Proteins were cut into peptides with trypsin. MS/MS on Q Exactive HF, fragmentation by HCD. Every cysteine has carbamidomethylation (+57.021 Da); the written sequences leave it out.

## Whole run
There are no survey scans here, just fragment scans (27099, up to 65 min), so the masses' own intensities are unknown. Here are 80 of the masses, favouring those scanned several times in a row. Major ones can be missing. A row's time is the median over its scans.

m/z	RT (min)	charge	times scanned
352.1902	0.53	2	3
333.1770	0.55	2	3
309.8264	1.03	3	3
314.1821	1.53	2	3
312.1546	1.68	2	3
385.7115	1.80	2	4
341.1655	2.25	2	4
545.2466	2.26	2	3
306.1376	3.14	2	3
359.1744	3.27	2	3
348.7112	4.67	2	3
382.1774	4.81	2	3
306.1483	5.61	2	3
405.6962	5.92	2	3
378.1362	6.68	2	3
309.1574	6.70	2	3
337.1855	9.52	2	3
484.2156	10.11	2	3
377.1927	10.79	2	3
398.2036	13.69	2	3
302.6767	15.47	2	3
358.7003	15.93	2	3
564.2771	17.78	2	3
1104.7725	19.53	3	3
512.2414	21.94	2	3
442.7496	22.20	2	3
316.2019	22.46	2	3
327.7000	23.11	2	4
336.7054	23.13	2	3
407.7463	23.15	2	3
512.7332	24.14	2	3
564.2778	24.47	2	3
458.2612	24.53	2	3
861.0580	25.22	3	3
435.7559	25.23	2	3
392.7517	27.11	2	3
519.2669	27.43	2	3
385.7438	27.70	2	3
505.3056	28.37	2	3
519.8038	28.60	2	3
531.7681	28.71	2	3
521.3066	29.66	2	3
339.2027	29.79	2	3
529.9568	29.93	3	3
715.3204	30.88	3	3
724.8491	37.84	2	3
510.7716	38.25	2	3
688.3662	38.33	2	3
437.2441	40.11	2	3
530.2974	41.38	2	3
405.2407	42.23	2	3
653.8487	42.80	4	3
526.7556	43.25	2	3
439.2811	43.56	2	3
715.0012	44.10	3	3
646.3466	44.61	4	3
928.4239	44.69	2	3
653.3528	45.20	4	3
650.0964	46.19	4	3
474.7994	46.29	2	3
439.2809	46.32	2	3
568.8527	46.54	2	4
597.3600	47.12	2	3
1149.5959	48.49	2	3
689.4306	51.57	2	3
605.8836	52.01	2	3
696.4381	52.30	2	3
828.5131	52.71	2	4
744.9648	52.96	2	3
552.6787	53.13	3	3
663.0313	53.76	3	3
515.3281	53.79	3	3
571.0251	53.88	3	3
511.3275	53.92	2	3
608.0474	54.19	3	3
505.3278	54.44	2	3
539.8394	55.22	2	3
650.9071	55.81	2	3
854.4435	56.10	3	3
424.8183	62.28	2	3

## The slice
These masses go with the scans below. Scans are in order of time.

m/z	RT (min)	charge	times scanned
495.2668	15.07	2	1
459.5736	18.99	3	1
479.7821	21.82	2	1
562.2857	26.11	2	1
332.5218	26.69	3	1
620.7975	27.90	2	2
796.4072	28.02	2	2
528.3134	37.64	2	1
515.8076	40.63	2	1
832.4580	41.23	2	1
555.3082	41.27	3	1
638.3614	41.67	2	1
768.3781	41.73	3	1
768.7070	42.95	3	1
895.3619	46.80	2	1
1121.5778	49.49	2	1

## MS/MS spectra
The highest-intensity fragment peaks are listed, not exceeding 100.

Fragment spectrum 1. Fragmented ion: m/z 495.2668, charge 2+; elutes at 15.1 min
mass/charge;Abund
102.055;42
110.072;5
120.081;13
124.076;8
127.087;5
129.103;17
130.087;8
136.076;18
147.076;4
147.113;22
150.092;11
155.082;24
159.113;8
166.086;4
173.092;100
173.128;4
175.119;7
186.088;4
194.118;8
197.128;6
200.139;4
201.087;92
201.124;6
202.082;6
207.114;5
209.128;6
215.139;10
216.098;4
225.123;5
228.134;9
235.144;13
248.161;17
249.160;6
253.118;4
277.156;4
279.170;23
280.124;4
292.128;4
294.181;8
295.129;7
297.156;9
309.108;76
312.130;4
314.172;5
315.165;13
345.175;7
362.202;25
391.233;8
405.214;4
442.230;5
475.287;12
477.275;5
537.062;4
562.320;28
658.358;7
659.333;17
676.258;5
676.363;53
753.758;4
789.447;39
Top hit: AEINSLNTK
Confidence: 99%
Matched peaks: 147.113 y1 | 248.161 y2 | 362.202 y3 | 475.287 y4 | 562.320 y5 | 676.363 y6 | 789.447 y7 | 201.087 b2 | 314.172 b3 | 129.103 y1-18 | 130.087 y1-17 | 345.175 y3-17 | 658.358 y6-18 | 659.333 y6-17 | 173.092 a2 | 173.128 int(SL-28) | 200.139 int(IN-28) | 201.124 int(SL) | 202.082 int(NS) | 216.098 int(NT) | 228.134 int(IN) | 297.156 int(INS-18) | 315.165 int(INS) | 102.055 Imm-E

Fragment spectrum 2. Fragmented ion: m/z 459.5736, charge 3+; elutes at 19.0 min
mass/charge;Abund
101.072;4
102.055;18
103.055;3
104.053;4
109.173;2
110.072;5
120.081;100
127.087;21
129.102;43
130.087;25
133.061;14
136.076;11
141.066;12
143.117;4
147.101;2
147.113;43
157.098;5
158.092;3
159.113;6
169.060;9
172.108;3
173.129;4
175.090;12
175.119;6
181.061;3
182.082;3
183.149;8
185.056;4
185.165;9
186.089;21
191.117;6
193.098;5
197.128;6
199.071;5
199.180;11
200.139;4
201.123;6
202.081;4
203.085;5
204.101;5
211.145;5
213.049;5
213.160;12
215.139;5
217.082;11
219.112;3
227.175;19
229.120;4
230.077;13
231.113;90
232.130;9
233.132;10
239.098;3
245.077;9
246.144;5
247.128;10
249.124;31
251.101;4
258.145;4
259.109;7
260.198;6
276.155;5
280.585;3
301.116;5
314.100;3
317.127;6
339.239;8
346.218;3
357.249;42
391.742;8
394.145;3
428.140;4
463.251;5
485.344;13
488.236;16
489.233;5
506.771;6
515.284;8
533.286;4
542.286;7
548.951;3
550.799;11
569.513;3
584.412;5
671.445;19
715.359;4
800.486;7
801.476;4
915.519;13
Top hit: EFANDESVKPIK
Confidence: 99%
Matched peaks: 147.113 y1 | 260.198 y2 | 357.249 y3 | 485.344 y4 | 584.412 y5 | 671.445 y6 | 800.486 y7 | 915.519 y8 | 515.284 y9^2 | 550.799 y10^2 | 129.102 y1-18 | 130.087 y1-17 | 339.239 y3-18 | 391.742 y7-18^2 | 506.771 y9-17^2 | 542.286 y10-17^2 | 259.109 b2-18 | 102.055 a1 | 249.124 a2 | 301.116 int(AND) | 120.081 Imm-F

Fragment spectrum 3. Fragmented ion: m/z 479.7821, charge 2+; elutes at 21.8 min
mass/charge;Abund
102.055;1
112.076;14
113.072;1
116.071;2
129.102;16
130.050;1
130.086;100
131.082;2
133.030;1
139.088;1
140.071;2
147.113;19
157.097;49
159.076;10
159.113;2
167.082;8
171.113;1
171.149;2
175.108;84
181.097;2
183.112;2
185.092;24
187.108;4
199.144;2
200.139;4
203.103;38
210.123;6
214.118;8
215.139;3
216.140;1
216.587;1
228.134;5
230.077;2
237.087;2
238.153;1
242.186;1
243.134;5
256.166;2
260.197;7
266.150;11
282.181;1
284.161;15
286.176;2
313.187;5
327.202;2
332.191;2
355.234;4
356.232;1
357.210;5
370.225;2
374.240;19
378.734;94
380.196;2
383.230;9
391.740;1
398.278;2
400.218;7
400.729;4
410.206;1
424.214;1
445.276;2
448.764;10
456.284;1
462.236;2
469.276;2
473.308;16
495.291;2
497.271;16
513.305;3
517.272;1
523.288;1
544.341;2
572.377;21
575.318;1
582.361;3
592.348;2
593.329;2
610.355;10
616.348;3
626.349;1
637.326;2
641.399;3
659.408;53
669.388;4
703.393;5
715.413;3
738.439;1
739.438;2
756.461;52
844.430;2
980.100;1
Top hit: TTPSVVNIK
Confidence: 99%
Matched peaks: 147.113 y1 | 260.197 y2 | 374.240 y3 | 473.308 y4 | 572.377 y5 | 659.408 y6 | 756.461 y7 | 378.734 y7^2 | 203.103 b2 | 129.102 y1-18 | 130.086 y1-17 | 242.186 y2-18 | 357.210 y3-17 | 456.284 y4-17 | 641.399 y6-18 | 739.438 y7-17 | 370.225 y7-17^2 | 185.092 b2-18 | 175.108 a2 | 159.113 int(SV-28) | 171.149 int(VV-28) | 187.108 int(SV) | 199.144 int(VV) | 200.139 int(NI-28) | 214.118 int(VN) | 228.134 int(NI) | 266.150 int(PSV-18) | 284.161 int(PSV) | 286.176 int(SVV) | 313.187 int(VVN) | 327.202 int(VNI) | 383.230 int(PSVV) | 400.218 int(SVVN) | 497.271 int(PSVVN) | 610.355 int(PSVVNI)

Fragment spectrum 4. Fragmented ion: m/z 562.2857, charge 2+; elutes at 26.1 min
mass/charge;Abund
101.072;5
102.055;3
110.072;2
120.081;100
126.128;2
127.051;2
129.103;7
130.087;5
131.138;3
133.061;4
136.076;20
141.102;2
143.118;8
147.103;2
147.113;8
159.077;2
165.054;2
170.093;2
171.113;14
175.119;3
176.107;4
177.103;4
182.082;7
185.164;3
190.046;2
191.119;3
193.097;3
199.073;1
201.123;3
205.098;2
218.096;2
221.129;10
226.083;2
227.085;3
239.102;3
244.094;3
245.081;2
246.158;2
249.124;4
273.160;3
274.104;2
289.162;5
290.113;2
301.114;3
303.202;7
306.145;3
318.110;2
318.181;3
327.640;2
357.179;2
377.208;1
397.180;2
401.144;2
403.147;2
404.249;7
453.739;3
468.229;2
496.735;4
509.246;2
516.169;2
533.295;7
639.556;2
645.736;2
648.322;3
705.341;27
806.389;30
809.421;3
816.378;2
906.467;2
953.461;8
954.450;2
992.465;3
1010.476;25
Top hit: LGFTGDETGVK
Confidence: 99%
Matched peaks: 147.113 y1 | 303.202 y3 | 404.249 y4 | 533.295 y5 | 648.322 y6 | 705.341 y7 | 806.389 y8 | 953.461 y9 | 1010.476 y10 | 171.113 b2 | 318.181 b3 | 129.103 y1-18 | 130.087 y1-17 | 468.229 y9-18^2 | 992.465 y10-18 | 496.735 y10-18^2 | 143.118 a2 | 159.077 int(TG) | 177.103 int(GF-28) | 205.098 int(GF) | 221.129 int(FT-28) | 249.124 int(FT) | 274.104 int(TGD) | 306.145 int(GFT) | 403.147 int(TGDE) | 102.055 Imm-E | 120.081 Imm-F

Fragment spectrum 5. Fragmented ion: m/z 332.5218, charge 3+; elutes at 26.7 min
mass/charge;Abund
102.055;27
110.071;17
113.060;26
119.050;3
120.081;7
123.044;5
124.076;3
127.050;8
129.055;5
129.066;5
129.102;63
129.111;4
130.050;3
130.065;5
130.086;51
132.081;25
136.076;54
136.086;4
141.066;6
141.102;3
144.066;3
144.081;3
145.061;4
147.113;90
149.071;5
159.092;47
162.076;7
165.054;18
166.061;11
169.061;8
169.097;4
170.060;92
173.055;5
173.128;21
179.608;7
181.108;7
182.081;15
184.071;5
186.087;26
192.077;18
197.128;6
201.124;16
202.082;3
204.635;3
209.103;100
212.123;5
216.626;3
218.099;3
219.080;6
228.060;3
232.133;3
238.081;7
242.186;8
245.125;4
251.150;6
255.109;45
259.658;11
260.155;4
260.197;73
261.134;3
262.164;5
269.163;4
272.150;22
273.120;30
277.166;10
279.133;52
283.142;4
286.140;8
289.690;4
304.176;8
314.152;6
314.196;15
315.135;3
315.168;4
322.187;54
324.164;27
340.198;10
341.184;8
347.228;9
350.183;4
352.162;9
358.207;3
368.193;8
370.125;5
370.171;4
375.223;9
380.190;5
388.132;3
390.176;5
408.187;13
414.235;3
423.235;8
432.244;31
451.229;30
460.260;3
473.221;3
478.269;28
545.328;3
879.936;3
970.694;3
Top hit: AHLELGDLK
Confidence: 99%
Matched peaks: 147.113 y1 | 260.197 y2 | 375.223 y3 | 432.244 y4 | 216.626 y4^2 | 545.328 y5 | 209.103 b2 | 322.187 b3 | 451.229 b4 | 129.102 y1-18 | 130.086 y1-17 | 242.186 y2-18 | 414.235 y4-18 | 304.176 b3-18 | 181.108 a2 | 423.235 a4 | 286.140 int(LGD) | 380.190 int(HLE) | 102.055 Imm-E | 110.071 Imm-H

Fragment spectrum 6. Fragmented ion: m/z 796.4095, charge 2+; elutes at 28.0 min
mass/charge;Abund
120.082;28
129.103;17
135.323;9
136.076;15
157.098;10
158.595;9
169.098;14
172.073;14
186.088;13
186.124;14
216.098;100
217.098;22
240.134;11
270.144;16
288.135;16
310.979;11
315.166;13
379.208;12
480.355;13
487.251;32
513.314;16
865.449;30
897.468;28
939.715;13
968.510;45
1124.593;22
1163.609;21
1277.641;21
Top hit: TNVNGGAIALGHPVGASG
Confidence: 85%
Matched peaks: 487.251 y6 | 865.449 y10 | 1163.609 y14 | 1277.641 y15 | 216.098 b2 | 315.166 b3 | 968.510 b11 | 129.103 int(VG-28) | 157.098 int(VG) | 186.088 int(GGA) | 379.208 int(ALGH) | 217.098 b2 13C

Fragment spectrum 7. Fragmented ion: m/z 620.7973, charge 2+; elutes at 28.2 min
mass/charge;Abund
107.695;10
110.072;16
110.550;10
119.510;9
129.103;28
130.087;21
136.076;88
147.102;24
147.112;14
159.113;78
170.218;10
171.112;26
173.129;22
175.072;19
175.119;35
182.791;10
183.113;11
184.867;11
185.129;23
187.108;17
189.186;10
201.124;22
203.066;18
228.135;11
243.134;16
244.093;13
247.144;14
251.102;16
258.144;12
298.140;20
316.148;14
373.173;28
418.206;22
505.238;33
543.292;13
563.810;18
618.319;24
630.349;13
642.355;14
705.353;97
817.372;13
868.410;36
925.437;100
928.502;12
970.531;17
Top hit: DSLGYSLSGGER
Confidence: 90%
Matched peaks: 175.119 y1 | 418.206 y4 | 505.238 y5 | 618.319 y6 | 705.353 y7 | 868.410 y8 | 925.437 y9 | 203.066 b2 | 316.148 b3 | 373.173 b4 | 298.140 b3-18 | 175.072 a2 | 171.112 int(LG) | 173.129 int(SL-28) | 183.113 int(SL-18) | 201.124 int(SL) | 244.093 int(GGE) | 251.102 int(YS) | 258.144 int(SLG) | 136.076 Imm-Y

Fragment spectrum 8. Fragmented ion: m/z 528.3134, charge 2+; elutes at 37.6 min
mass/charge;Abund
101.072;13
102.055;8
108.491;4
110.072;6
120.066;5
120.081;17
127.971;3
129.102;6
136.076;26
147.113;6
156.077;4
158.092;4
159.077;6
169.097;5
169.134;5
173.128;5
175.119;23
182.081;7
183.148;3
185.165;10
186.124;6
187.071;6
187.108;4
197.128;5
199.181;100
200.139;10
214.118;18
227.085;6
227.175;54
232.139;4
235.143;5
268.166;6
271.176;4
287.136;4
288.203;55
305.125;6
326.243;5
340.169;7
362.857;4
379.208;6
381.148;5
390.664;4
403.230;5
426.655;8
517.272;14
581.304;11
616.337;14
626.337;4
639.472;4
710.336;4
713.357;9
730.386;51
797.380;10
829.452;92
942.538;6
Top hit: LIVNVNDLR
Confidence: 99%
Matched peaks: 175.119 y1 | 288.203 y2 | 403.230 y3 | 517.272 y4 | 616.337 y5 | 730.386 y6 | 829.452 y7 | 942.538 y8 | 227.175 b2 | 326.243 b3 | 158.092 y1-17 | 271.176 y2-17 | 713.357 y6-17 | 199.181 a2 | 186.124 int(VN-28) | 214.118 int(VN)

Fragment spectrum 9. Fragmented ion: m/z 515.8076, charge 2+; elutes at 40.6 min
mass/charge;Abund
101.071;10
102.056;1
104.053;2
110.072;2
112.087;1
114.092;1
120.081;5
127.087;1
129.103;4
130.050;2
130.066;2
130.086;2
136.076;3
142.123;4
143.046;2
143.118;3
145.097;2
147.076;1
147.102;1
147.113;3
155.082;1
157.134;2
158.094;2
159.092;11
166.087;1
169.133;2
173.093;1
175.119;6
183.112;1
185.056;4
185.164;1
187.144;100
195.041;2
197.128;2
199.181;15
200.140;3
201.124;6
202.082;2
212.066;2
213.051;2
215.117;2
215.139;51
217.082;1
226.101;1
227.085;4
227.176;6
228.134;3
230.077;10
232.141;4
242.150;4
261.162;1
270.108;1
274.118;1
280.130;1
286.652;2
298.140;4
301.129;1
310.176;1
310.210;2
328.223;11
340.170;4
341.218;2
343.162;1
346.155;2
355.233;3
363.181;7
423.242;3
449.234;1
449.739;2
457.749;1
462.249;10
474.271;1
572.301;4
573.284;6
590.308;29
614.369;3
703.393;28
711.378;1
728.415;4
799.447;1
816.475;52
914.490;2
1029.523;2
Top hit: TILIQVMGR
Confidence: 99%
Matched peaks: 175.119 y1 | 232.141 y2 | 363.181 y3 | 462.249 y4 | 590.308 y5 | 703.393 y6 | 816.475 y7 | 215.139 b2 | 328.223 b3 | 158.094 y1-17 | 215.117 y2-17 | 346.155 y3-17 | 573.284 y5-17 | 799.447 y7-17 | 197.128 b2-18 | 310.210 b3-18 | 187.144 a2 | 199.181 int(IL-28) | 200.140 int(QV-28) | 227.176 int(IL) | 228.134 int(QV) | 242.150 int(IQ) | 341.218 int(IQV) | 355.233 int(LIQ) | 101.071 Imm-Q | 104.053 Imm-M | 112.087 Imm-R-17

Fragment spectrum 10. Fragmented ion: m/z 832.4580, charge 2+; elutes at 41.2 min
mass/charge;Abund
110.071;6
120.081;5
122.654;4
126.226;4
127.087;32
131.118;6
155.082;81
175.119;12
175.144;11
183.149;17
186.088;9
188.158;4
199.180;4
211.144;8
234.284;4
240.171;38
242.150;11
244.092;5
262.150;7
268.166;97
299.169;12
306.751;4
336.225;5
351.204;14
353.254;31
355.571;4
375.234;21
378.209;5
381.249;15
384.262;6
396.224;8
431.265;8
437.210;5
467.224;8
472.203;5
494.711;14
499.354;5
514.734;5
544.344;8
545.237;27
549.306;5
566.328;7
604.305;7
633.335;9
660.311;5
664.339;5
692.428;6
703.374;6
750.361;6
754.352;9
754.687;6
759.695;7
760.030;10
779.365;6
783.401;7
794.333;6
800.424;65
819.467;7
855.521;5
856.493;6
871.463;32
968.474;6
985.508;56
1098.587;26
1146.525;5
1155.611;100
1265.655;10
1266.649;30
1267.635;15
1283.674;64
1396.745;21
Top hit: GPIIQGLNAPVNDLSR
Confidence: 99%
Matched peaks: 175.119 y1 | 262.150 y2 | 375.234 y3 | 604.305 y5 | 703.374 y6 | 800.424 y7 | 871.463 y8 | 985.508 y9 | 1098.587 y10 | 1155.611 y11 | 1283.674 y12 | 1396.745 y13 | 155.082 b2 | 268.166 b3 | 381.249 b4 | 566.328 b6 | 783.401 y7-17 | 968.474 y9-17 | 1265.655 y12-18 | 1266.649 y12-17 | 633.335 y12-18^2 | 549.306 b6-17 | 127.087 a2 | 240.171 a3 | 353.254 a4 | 183.149 int(PI-28) | 186.088 int(QG) | 211.144 int(PI) | 242.150 int(IQ) | 299.169 int(IQG) | 396.224 int(LNAP)

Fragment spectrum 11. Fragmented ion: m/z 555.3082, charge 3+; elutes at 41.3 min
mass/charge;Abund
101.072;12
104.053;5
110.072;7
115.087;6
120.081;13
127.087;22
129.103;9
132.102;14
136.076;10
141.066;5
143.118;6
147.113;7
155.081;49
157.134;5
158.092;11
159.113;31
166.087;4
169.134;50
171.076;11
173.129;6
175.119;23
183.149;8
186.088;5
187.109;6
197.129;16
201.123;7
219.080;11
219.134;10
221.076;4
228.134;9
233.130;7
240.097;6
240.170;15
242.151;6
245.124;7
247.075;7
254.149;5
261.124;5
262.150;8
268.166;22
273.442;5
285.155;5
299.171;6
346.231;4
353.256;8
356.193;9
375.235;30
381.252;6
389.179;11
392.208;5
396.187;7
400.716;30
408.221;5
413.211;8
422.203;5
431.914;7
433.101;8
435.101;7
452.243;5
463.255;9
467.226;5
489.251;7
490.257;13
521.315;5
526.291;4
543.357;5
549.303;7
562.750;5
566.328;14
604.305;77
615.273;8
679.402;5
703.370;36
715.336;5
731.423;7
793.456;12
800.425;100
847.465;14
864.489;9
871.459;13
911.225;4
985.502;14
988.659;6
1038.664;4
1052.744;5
The same neutral mass as scan 10, at another charge and at about the same time. The peaks in common include scan 10's y1, y2, y3, y5, y6, y7, y8 and y9.
Top hit: GPIIQGLNAPVNDLSR
Confidence: 99%
Matched peaks: 175.119 y1 | 262.150 y2 | 375.235 y3 | 490.257 y4 | 604.305 y5 | 703.370 y6 | 800.425 y7 | 400.716 y7^2 | 871.459 y8 | 985.502 y9 | 155.081 b2 | 268.166 b3 | 381.252 b4 | 566.328 b6 | 679.402 b7 | 793.456 b8 | 864.489 b9 | 158.092 y1-17 | 245.124 y2-17 | 392.208 y7-17^2 | 847.465 b9-17 | 127.087 a2 | 240.170 a3 | 353.256 a4 | 549.303 precursor-18^3 | 169.134 int(PV-28) | 173.129 int(LS-28) | 186.088 int(QG) | 197.129 int(PV) | 201.123 int(LS) | 228.134 int(LN) | 242.151 int(IQ) | 285.155 int(GLN) | 299.171 int(IQG) | 356.193 int(GLNA) | 413.211 int(QGLN) | 101.072 Imm-Q

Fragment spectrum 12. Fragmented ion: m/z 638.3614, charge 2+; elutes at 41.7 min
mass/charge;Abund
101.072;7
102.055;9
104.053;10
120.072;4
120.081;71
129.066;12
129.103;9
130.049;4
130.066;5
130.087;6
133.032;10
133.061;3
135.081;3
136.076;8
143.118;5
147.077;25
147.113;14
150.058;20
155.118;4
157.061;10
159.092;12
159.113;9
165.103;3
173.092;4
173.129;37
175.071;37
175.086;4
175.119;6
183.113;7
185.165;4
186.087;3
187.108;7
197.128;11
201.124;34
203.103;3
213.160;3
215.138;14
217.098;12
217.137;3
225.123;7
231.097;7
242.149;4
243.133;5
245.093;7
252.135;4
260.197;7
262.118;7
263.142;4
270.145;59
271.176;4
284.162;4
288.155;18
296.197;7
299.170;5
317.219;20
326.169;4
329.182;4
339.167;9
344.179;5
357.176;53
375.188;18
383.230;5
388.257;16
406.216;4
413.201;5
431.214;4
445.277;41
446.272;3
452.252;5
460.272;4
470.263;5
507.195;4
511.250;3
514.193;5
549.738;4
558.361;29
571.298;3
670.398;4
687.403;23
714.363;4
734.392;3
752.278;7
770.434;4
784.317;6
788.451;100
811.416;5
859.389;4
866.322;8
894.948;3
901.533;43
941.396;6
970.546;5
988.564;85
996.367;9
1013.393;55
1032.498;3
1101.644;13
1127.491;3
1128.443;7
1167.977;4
Top hit: SSLSITEIGAGLK
Confidence: 99%
Matched peaks: 147.113 y1 | 260.197 y2 | 317.219 y3 | 388.257 y4 | 445.277 y5 | 558.361 y6 | 687.403 y7 | 788.451 y8 | 901.533 y9 | 988.564 y10 | 1101.644 y11 | 175.071 b2 | 288.155 b3 | 375.188 b4 | 129.103 y1-18 | 130.087 y1-17 | 770.434 y8-18 | 157.061 b2-18 | 270.145 b3-18 | 357.176 b4-18 | 470.263 b5-18 | 147.077 a2 | 101.072 int(GA-28) | 129.066 int(GA) | 173.129 int(SL-28) | 183.113 int(SL-18) | 186.087 int(GAG) | 197.128 int(IT-18) | 201.124 int(SL) | 203.103 int(TE-28) | 215.138 int(IT) | 225.123 int(EI-18) | 231.097 int(TE) | 242.149 int(IGA) | 243.133 int(EI) | 299.170 int(IGAG) | 326.169 int(ITE-18) | 344.179 int(ITE) | 431.214 int(SITE) | 102.055 Imm-E

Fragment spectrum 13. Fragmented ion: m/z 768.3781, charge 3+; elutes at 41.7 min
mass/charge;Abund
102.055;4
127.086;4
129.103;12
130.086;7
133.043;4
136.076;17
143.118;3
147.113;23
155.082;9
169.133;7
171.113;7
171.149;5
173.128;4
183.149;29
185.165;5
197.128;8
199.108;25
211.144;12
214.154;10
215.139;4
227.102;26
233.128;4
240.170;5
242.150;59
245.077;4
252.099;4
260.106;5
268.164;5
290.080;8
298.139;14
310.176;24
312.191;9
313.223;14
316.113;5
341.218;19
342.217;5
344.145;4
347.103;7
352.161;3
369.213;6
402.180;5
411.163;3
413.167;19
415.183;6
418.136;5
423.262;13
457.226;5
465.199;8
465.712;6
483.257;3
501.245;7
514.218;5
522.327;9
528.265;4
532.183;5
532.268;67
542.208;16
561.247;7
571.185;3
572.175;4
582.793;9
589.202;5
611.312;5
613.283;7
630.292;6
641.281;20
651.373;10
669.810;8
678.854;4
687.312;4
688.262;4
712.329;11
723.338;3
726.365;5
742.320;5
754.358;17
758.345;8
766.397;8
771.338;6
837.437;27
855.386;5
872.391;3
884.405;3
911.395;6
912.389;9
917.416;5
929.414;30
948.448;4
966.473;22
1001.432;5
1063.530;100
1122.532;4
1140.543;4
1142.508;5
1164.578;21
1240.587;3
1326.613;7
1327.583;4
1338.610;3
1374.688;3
Top hit: AGIVCEGANGPITPEADEVLYK
Confidence: 99%
Matched peaks: 147.113 y1 | 310.176 y2 | 423.262 y3 | 522.327 y4 | 651.373 y5 | 766.397 y6 | 837.437 y7 | 966.473 y8 | 1063.530 y9 | 532.268 y9^2 | 1164.578 y10 | 582.793 y10^2 | 242.150 b3 | 341.218 b4 | 501.245 b5 | 630.292 b6 | 687.312 b7 | 758.345 b8 | 872.391 b9 | 929.414 b10 | 1240.587 b13 | 129.103 y1-18 | 130.086 y1-17 | 678.854 y12-18^2 | 911.395 b10-18 | 912.389 b10-17 | 1122.532 b12-17 | 214.154 a3 | 313.223 a4 | 127.086 int(GP-28) | 143.118 int(GI-28) | 155.082 int(GP) | 171.113 int(GI) | 183.149 int(PI-28) | 197.128 int(IT-18) | 199.108 int(TP) | 211.144 int(PI) | 215.139 int(IT) | 227.102 int(PE) | 245.077 int(DE) | 260.106 int(VC) | 268.164 int(GPI) | 290.080 int(CE) | 298.139 int(PEA) | 312.191 int(PIT) | 316.113 int(EAD) | 344.145 int(DEV) | 347.103 int(CEG) | 369.213 int(GPIT) | 413.167 int(PEAD) | 415.183 int(ADEV) | 418.136 int(CEGA) | 457.226 int(DEVL) | 542.208 int(PEADE) | 641.281 int(PEADEV) | 102.055 Imm-E | 133.043 Imm-C(cam) | 136.076 Imm-Y

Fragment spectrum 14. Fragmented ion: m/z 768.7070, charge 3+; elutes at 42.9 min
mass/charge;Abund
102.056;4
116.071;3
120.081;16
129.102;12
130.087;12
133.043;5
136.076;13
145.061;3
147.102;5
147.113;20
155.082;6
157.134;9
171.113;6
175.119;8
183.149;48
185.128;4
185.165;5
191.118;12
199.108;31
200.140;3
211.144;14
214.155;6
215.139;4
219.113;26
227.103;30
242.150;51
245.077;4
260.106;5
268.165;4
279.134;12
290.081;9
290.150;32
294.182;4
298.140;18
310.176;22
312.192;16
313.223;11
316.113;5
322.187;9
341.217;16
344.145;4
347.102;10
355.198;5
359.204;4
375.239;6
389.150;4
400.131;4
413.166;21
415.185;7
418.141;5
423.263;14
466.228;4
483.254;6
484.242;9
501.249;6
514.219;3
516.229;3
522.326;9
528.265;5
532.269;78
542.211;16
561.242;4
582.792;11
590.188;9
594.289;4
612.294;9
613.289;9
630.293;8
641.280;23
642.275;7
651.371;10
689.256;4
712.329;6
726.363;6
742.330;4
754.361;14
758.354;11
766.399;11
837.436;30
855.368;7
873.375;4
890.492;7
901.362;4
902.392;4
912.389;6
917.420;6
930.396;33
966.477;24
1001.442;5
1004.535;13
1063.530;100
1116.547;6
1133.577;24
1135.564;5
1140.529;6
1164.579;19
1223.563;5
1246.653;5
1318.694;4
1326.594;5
Against scan 13, the neutral mass is about 0.99 Da heavier. Shared peaks include that scan's y5, y6, y7, y8, y9, y9^2, y10 and y10^2. Shifted by that mass: that scan's b9 to 873.375, b10 to 930.396.
Top hit: AGIVCEGAN(+0.98)GPITPEADEVLYK
Confidence: 99%
Matched peaks: 147.113 y1 | 310.176 y2 | 423.263 y3 | 522.326 y4 | 651.371 y5 | 766.399 y6 | 837.436 y7 | 966.477 y8 | 1063.530 y9 | 532.269 y9^2 | 1164.579 y10 | 582.792 y10^2 | 242.150 b3 | 341.217 b4 | 501.249 b5 | 630.293 b6 | 758.354 b8 | 873.375 b9 | 930.396 b10 | 1140.529 b12 | 129.102 y1-18 | 130.087 y1-17 | 855.368 b9-18 | 912.389 b10-18 | 1223.563 b13-18 | 214.155 a3 | 313.223 a4 | 155.082 int(GP) | 171.113 int(GI) | 183.149 int(PI-28) | 199.108 int(TP) | 211.144 int(PI) | 215.139 int(IT) | 227.103 int(PE) | 245.077 int(DE) | 260.106 int(VC) | 268.165 int(GPI) | 290.081 int(CE) | 294.182 int(PIT-18) | 298.140 int(PEA) | 312.192 int(PIT) | 316.113 int(EAD) | 344.145 int(DEV) | 347.102 int(CEG) | 389.150 int(VCE) | 413.166 int(PEAD) | 415.185 int(ADEV) | 418.141 int(CEGA) | 542.211 int(PEADE) | 641.280 int(PEADEV) | 102.056 Imm-E | 133.043 Imm-C(cam) | 136.076 Imm-Y

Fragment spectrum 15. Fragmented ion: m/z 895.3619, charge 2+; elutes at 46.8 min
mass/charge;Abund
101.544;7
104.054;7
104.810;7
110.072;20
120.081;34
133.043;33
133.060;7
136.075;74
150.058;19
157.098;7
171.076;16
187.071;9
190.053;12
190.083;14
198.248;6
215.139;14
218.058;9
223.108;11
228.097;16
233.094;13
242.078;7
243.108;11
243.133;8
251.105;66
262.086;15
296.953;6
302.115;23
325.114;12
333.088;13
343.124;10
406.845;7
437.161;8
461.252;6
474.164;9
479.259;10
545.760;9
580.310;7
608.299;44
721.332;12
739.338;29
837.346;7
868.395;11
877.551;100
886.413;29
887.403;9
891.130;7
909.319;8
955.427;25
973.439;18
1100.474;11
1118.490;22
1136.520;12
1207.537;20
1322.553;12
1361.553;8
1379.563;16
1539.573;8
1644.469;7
Top hit: EIVHEMFSYADGCTM
Confidence: 99%
Matched peaks: 150.058 y1 | 251.105 y2 | 243.133 b2 | 479.259 b4 | 608.299 b5 | 739.338 b6 | 886.413 b7 | 973.439 b8 | 1136.520 b9 | 1207.537 b10 | 1322.553 b11 | 233.094 y2-18 | 461.252 b4-18 | 721.332 b6-18 | 868.395 b7-18 | 955.427 b8-18 | 1118.490 b9-18 | 215.139 a2 | 580.310 a5 | 187.071 int(AD) | 218.058 int(GC) | 262.086 int(CT) | 333.088 int(DGC) | 104.054 Imm-M | 110.072 Imm-H | 120.081 Imm-F | 133.043 Imm-C(cam) | 136.075 Imm-Y

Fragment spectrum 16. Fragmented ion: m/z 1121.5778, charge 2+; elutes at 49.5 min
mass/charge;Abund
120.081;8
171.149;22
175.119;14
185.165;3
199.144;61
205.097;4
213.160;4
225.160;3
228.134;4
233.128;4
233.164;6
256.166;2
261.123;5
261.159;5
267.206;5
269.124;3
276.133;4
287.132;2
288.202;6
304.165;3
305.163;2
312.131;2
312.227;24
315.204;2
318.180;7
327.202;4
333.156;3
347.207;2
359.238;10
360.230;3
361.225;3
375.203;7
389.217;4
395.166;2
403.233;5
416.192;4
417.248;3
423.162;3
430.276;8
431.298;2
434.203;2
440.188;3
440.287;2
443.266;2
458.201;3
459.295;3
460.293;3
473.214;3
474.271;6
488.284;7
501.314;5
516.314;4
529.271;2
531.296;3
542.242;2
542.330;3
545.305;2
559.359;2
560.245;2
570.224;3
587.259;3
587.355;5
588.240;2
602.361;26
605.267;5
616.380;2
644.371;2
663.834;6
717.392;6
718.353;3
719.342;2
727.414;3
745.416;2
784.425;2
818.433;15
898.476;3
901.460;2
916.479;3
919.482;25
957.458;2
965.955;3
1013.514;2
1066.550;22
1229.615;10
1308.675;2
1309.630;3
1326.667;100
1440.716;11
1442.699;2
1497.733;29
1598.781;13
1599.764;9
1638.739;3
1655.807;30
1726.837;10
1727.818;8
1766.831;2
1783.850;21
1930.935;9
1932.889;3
Top hit: VVIFGAGTGNPYFTTDTAAALR
Confidence: 99%
Matched peaks: 175.119 y1 | 288.202 y2 | 359.238 y3 | 430.276 y4 | 501.314 y5 | 602.361 y6 | 717.392 y7 | 818.433 y8 | 919.482 y9 | 1066.550 y10 | 1229.615 y11 | 1326.667 y12 | 663.834 y12^2 | 1440.716 y13 | 1497.733 y14 | 1598.781 y15 | 1655.807 y16 | 1726.837 y17 | 1783.850 y18 | 1930.935 y19 | 965.955 y19^2 | 199.144 b2 | 312.227 b3 | 459.295 b4 | 516.314 b5 | 587.355 b6 | 644.371 b7 | 745.416 b8 | 916.479 b10 | 901.460 y9-18 | 1309.630 y12-17 | 1766.831 y18-17 | 957.458 y19-17^2 | 1013.514 y20-18^2 | 727.414 b8-18 | 784.425 b9-18 | 898.476 b10-18 | 171.149 a2 | 431.298 a4 | 559.359 a6 | 616.380 a7 | 185.165 int(VI-28) | 205.097 int(FG) | 213.160 int(VI) | 233.128 int(PY-28) | 233.164 int(IF-28) | 256.166 int(AAL) | 261.123 int(PY) | 261.159 int(IF) | 269.124 int(GNP) | 276.133 int(FGA) | 287.132 int(GAGT) | 318.180 int(IFG) | 327.202 int(AAAL) | 333.156 int(FGAG) | 360.230 int(VIF) | 389.217 int(IFGA) | 417.248 int(VIFG) | 120.081 Imm-F

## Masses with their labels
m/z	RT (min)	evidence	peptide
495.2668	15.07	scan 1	AEINSLNTK
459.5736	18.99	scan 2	EFANDESVKPIK
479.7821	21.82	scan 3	TTPSVVNIK
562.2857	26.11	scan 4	LGFTGDETGVK
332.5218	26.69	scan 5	AHLELGDLK
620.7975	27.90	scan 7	DSLGYSLSGGER
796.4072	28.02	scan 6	TNVNGGAIALGHPVGASG
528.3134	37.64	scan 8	LIVNVNDLR
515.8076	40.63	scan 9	TILIQVMGR
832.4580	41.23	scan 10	GPIIQGLNAPVNDLSR
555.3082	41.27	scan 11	GPIIQGLNAPVNDLSR
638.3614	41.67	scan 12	SSLSITEIGAGLK
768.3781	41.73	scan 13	AGIVCEGANGPITPEADEVLYK
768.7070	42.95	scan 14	AGIVCEGAN(+0.98)GPITPEADEVLYK
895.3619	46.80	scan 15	EIVHEMFSYADGCTM
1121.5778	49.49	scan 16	VVIFGAGTGNPYFTTDTAAALR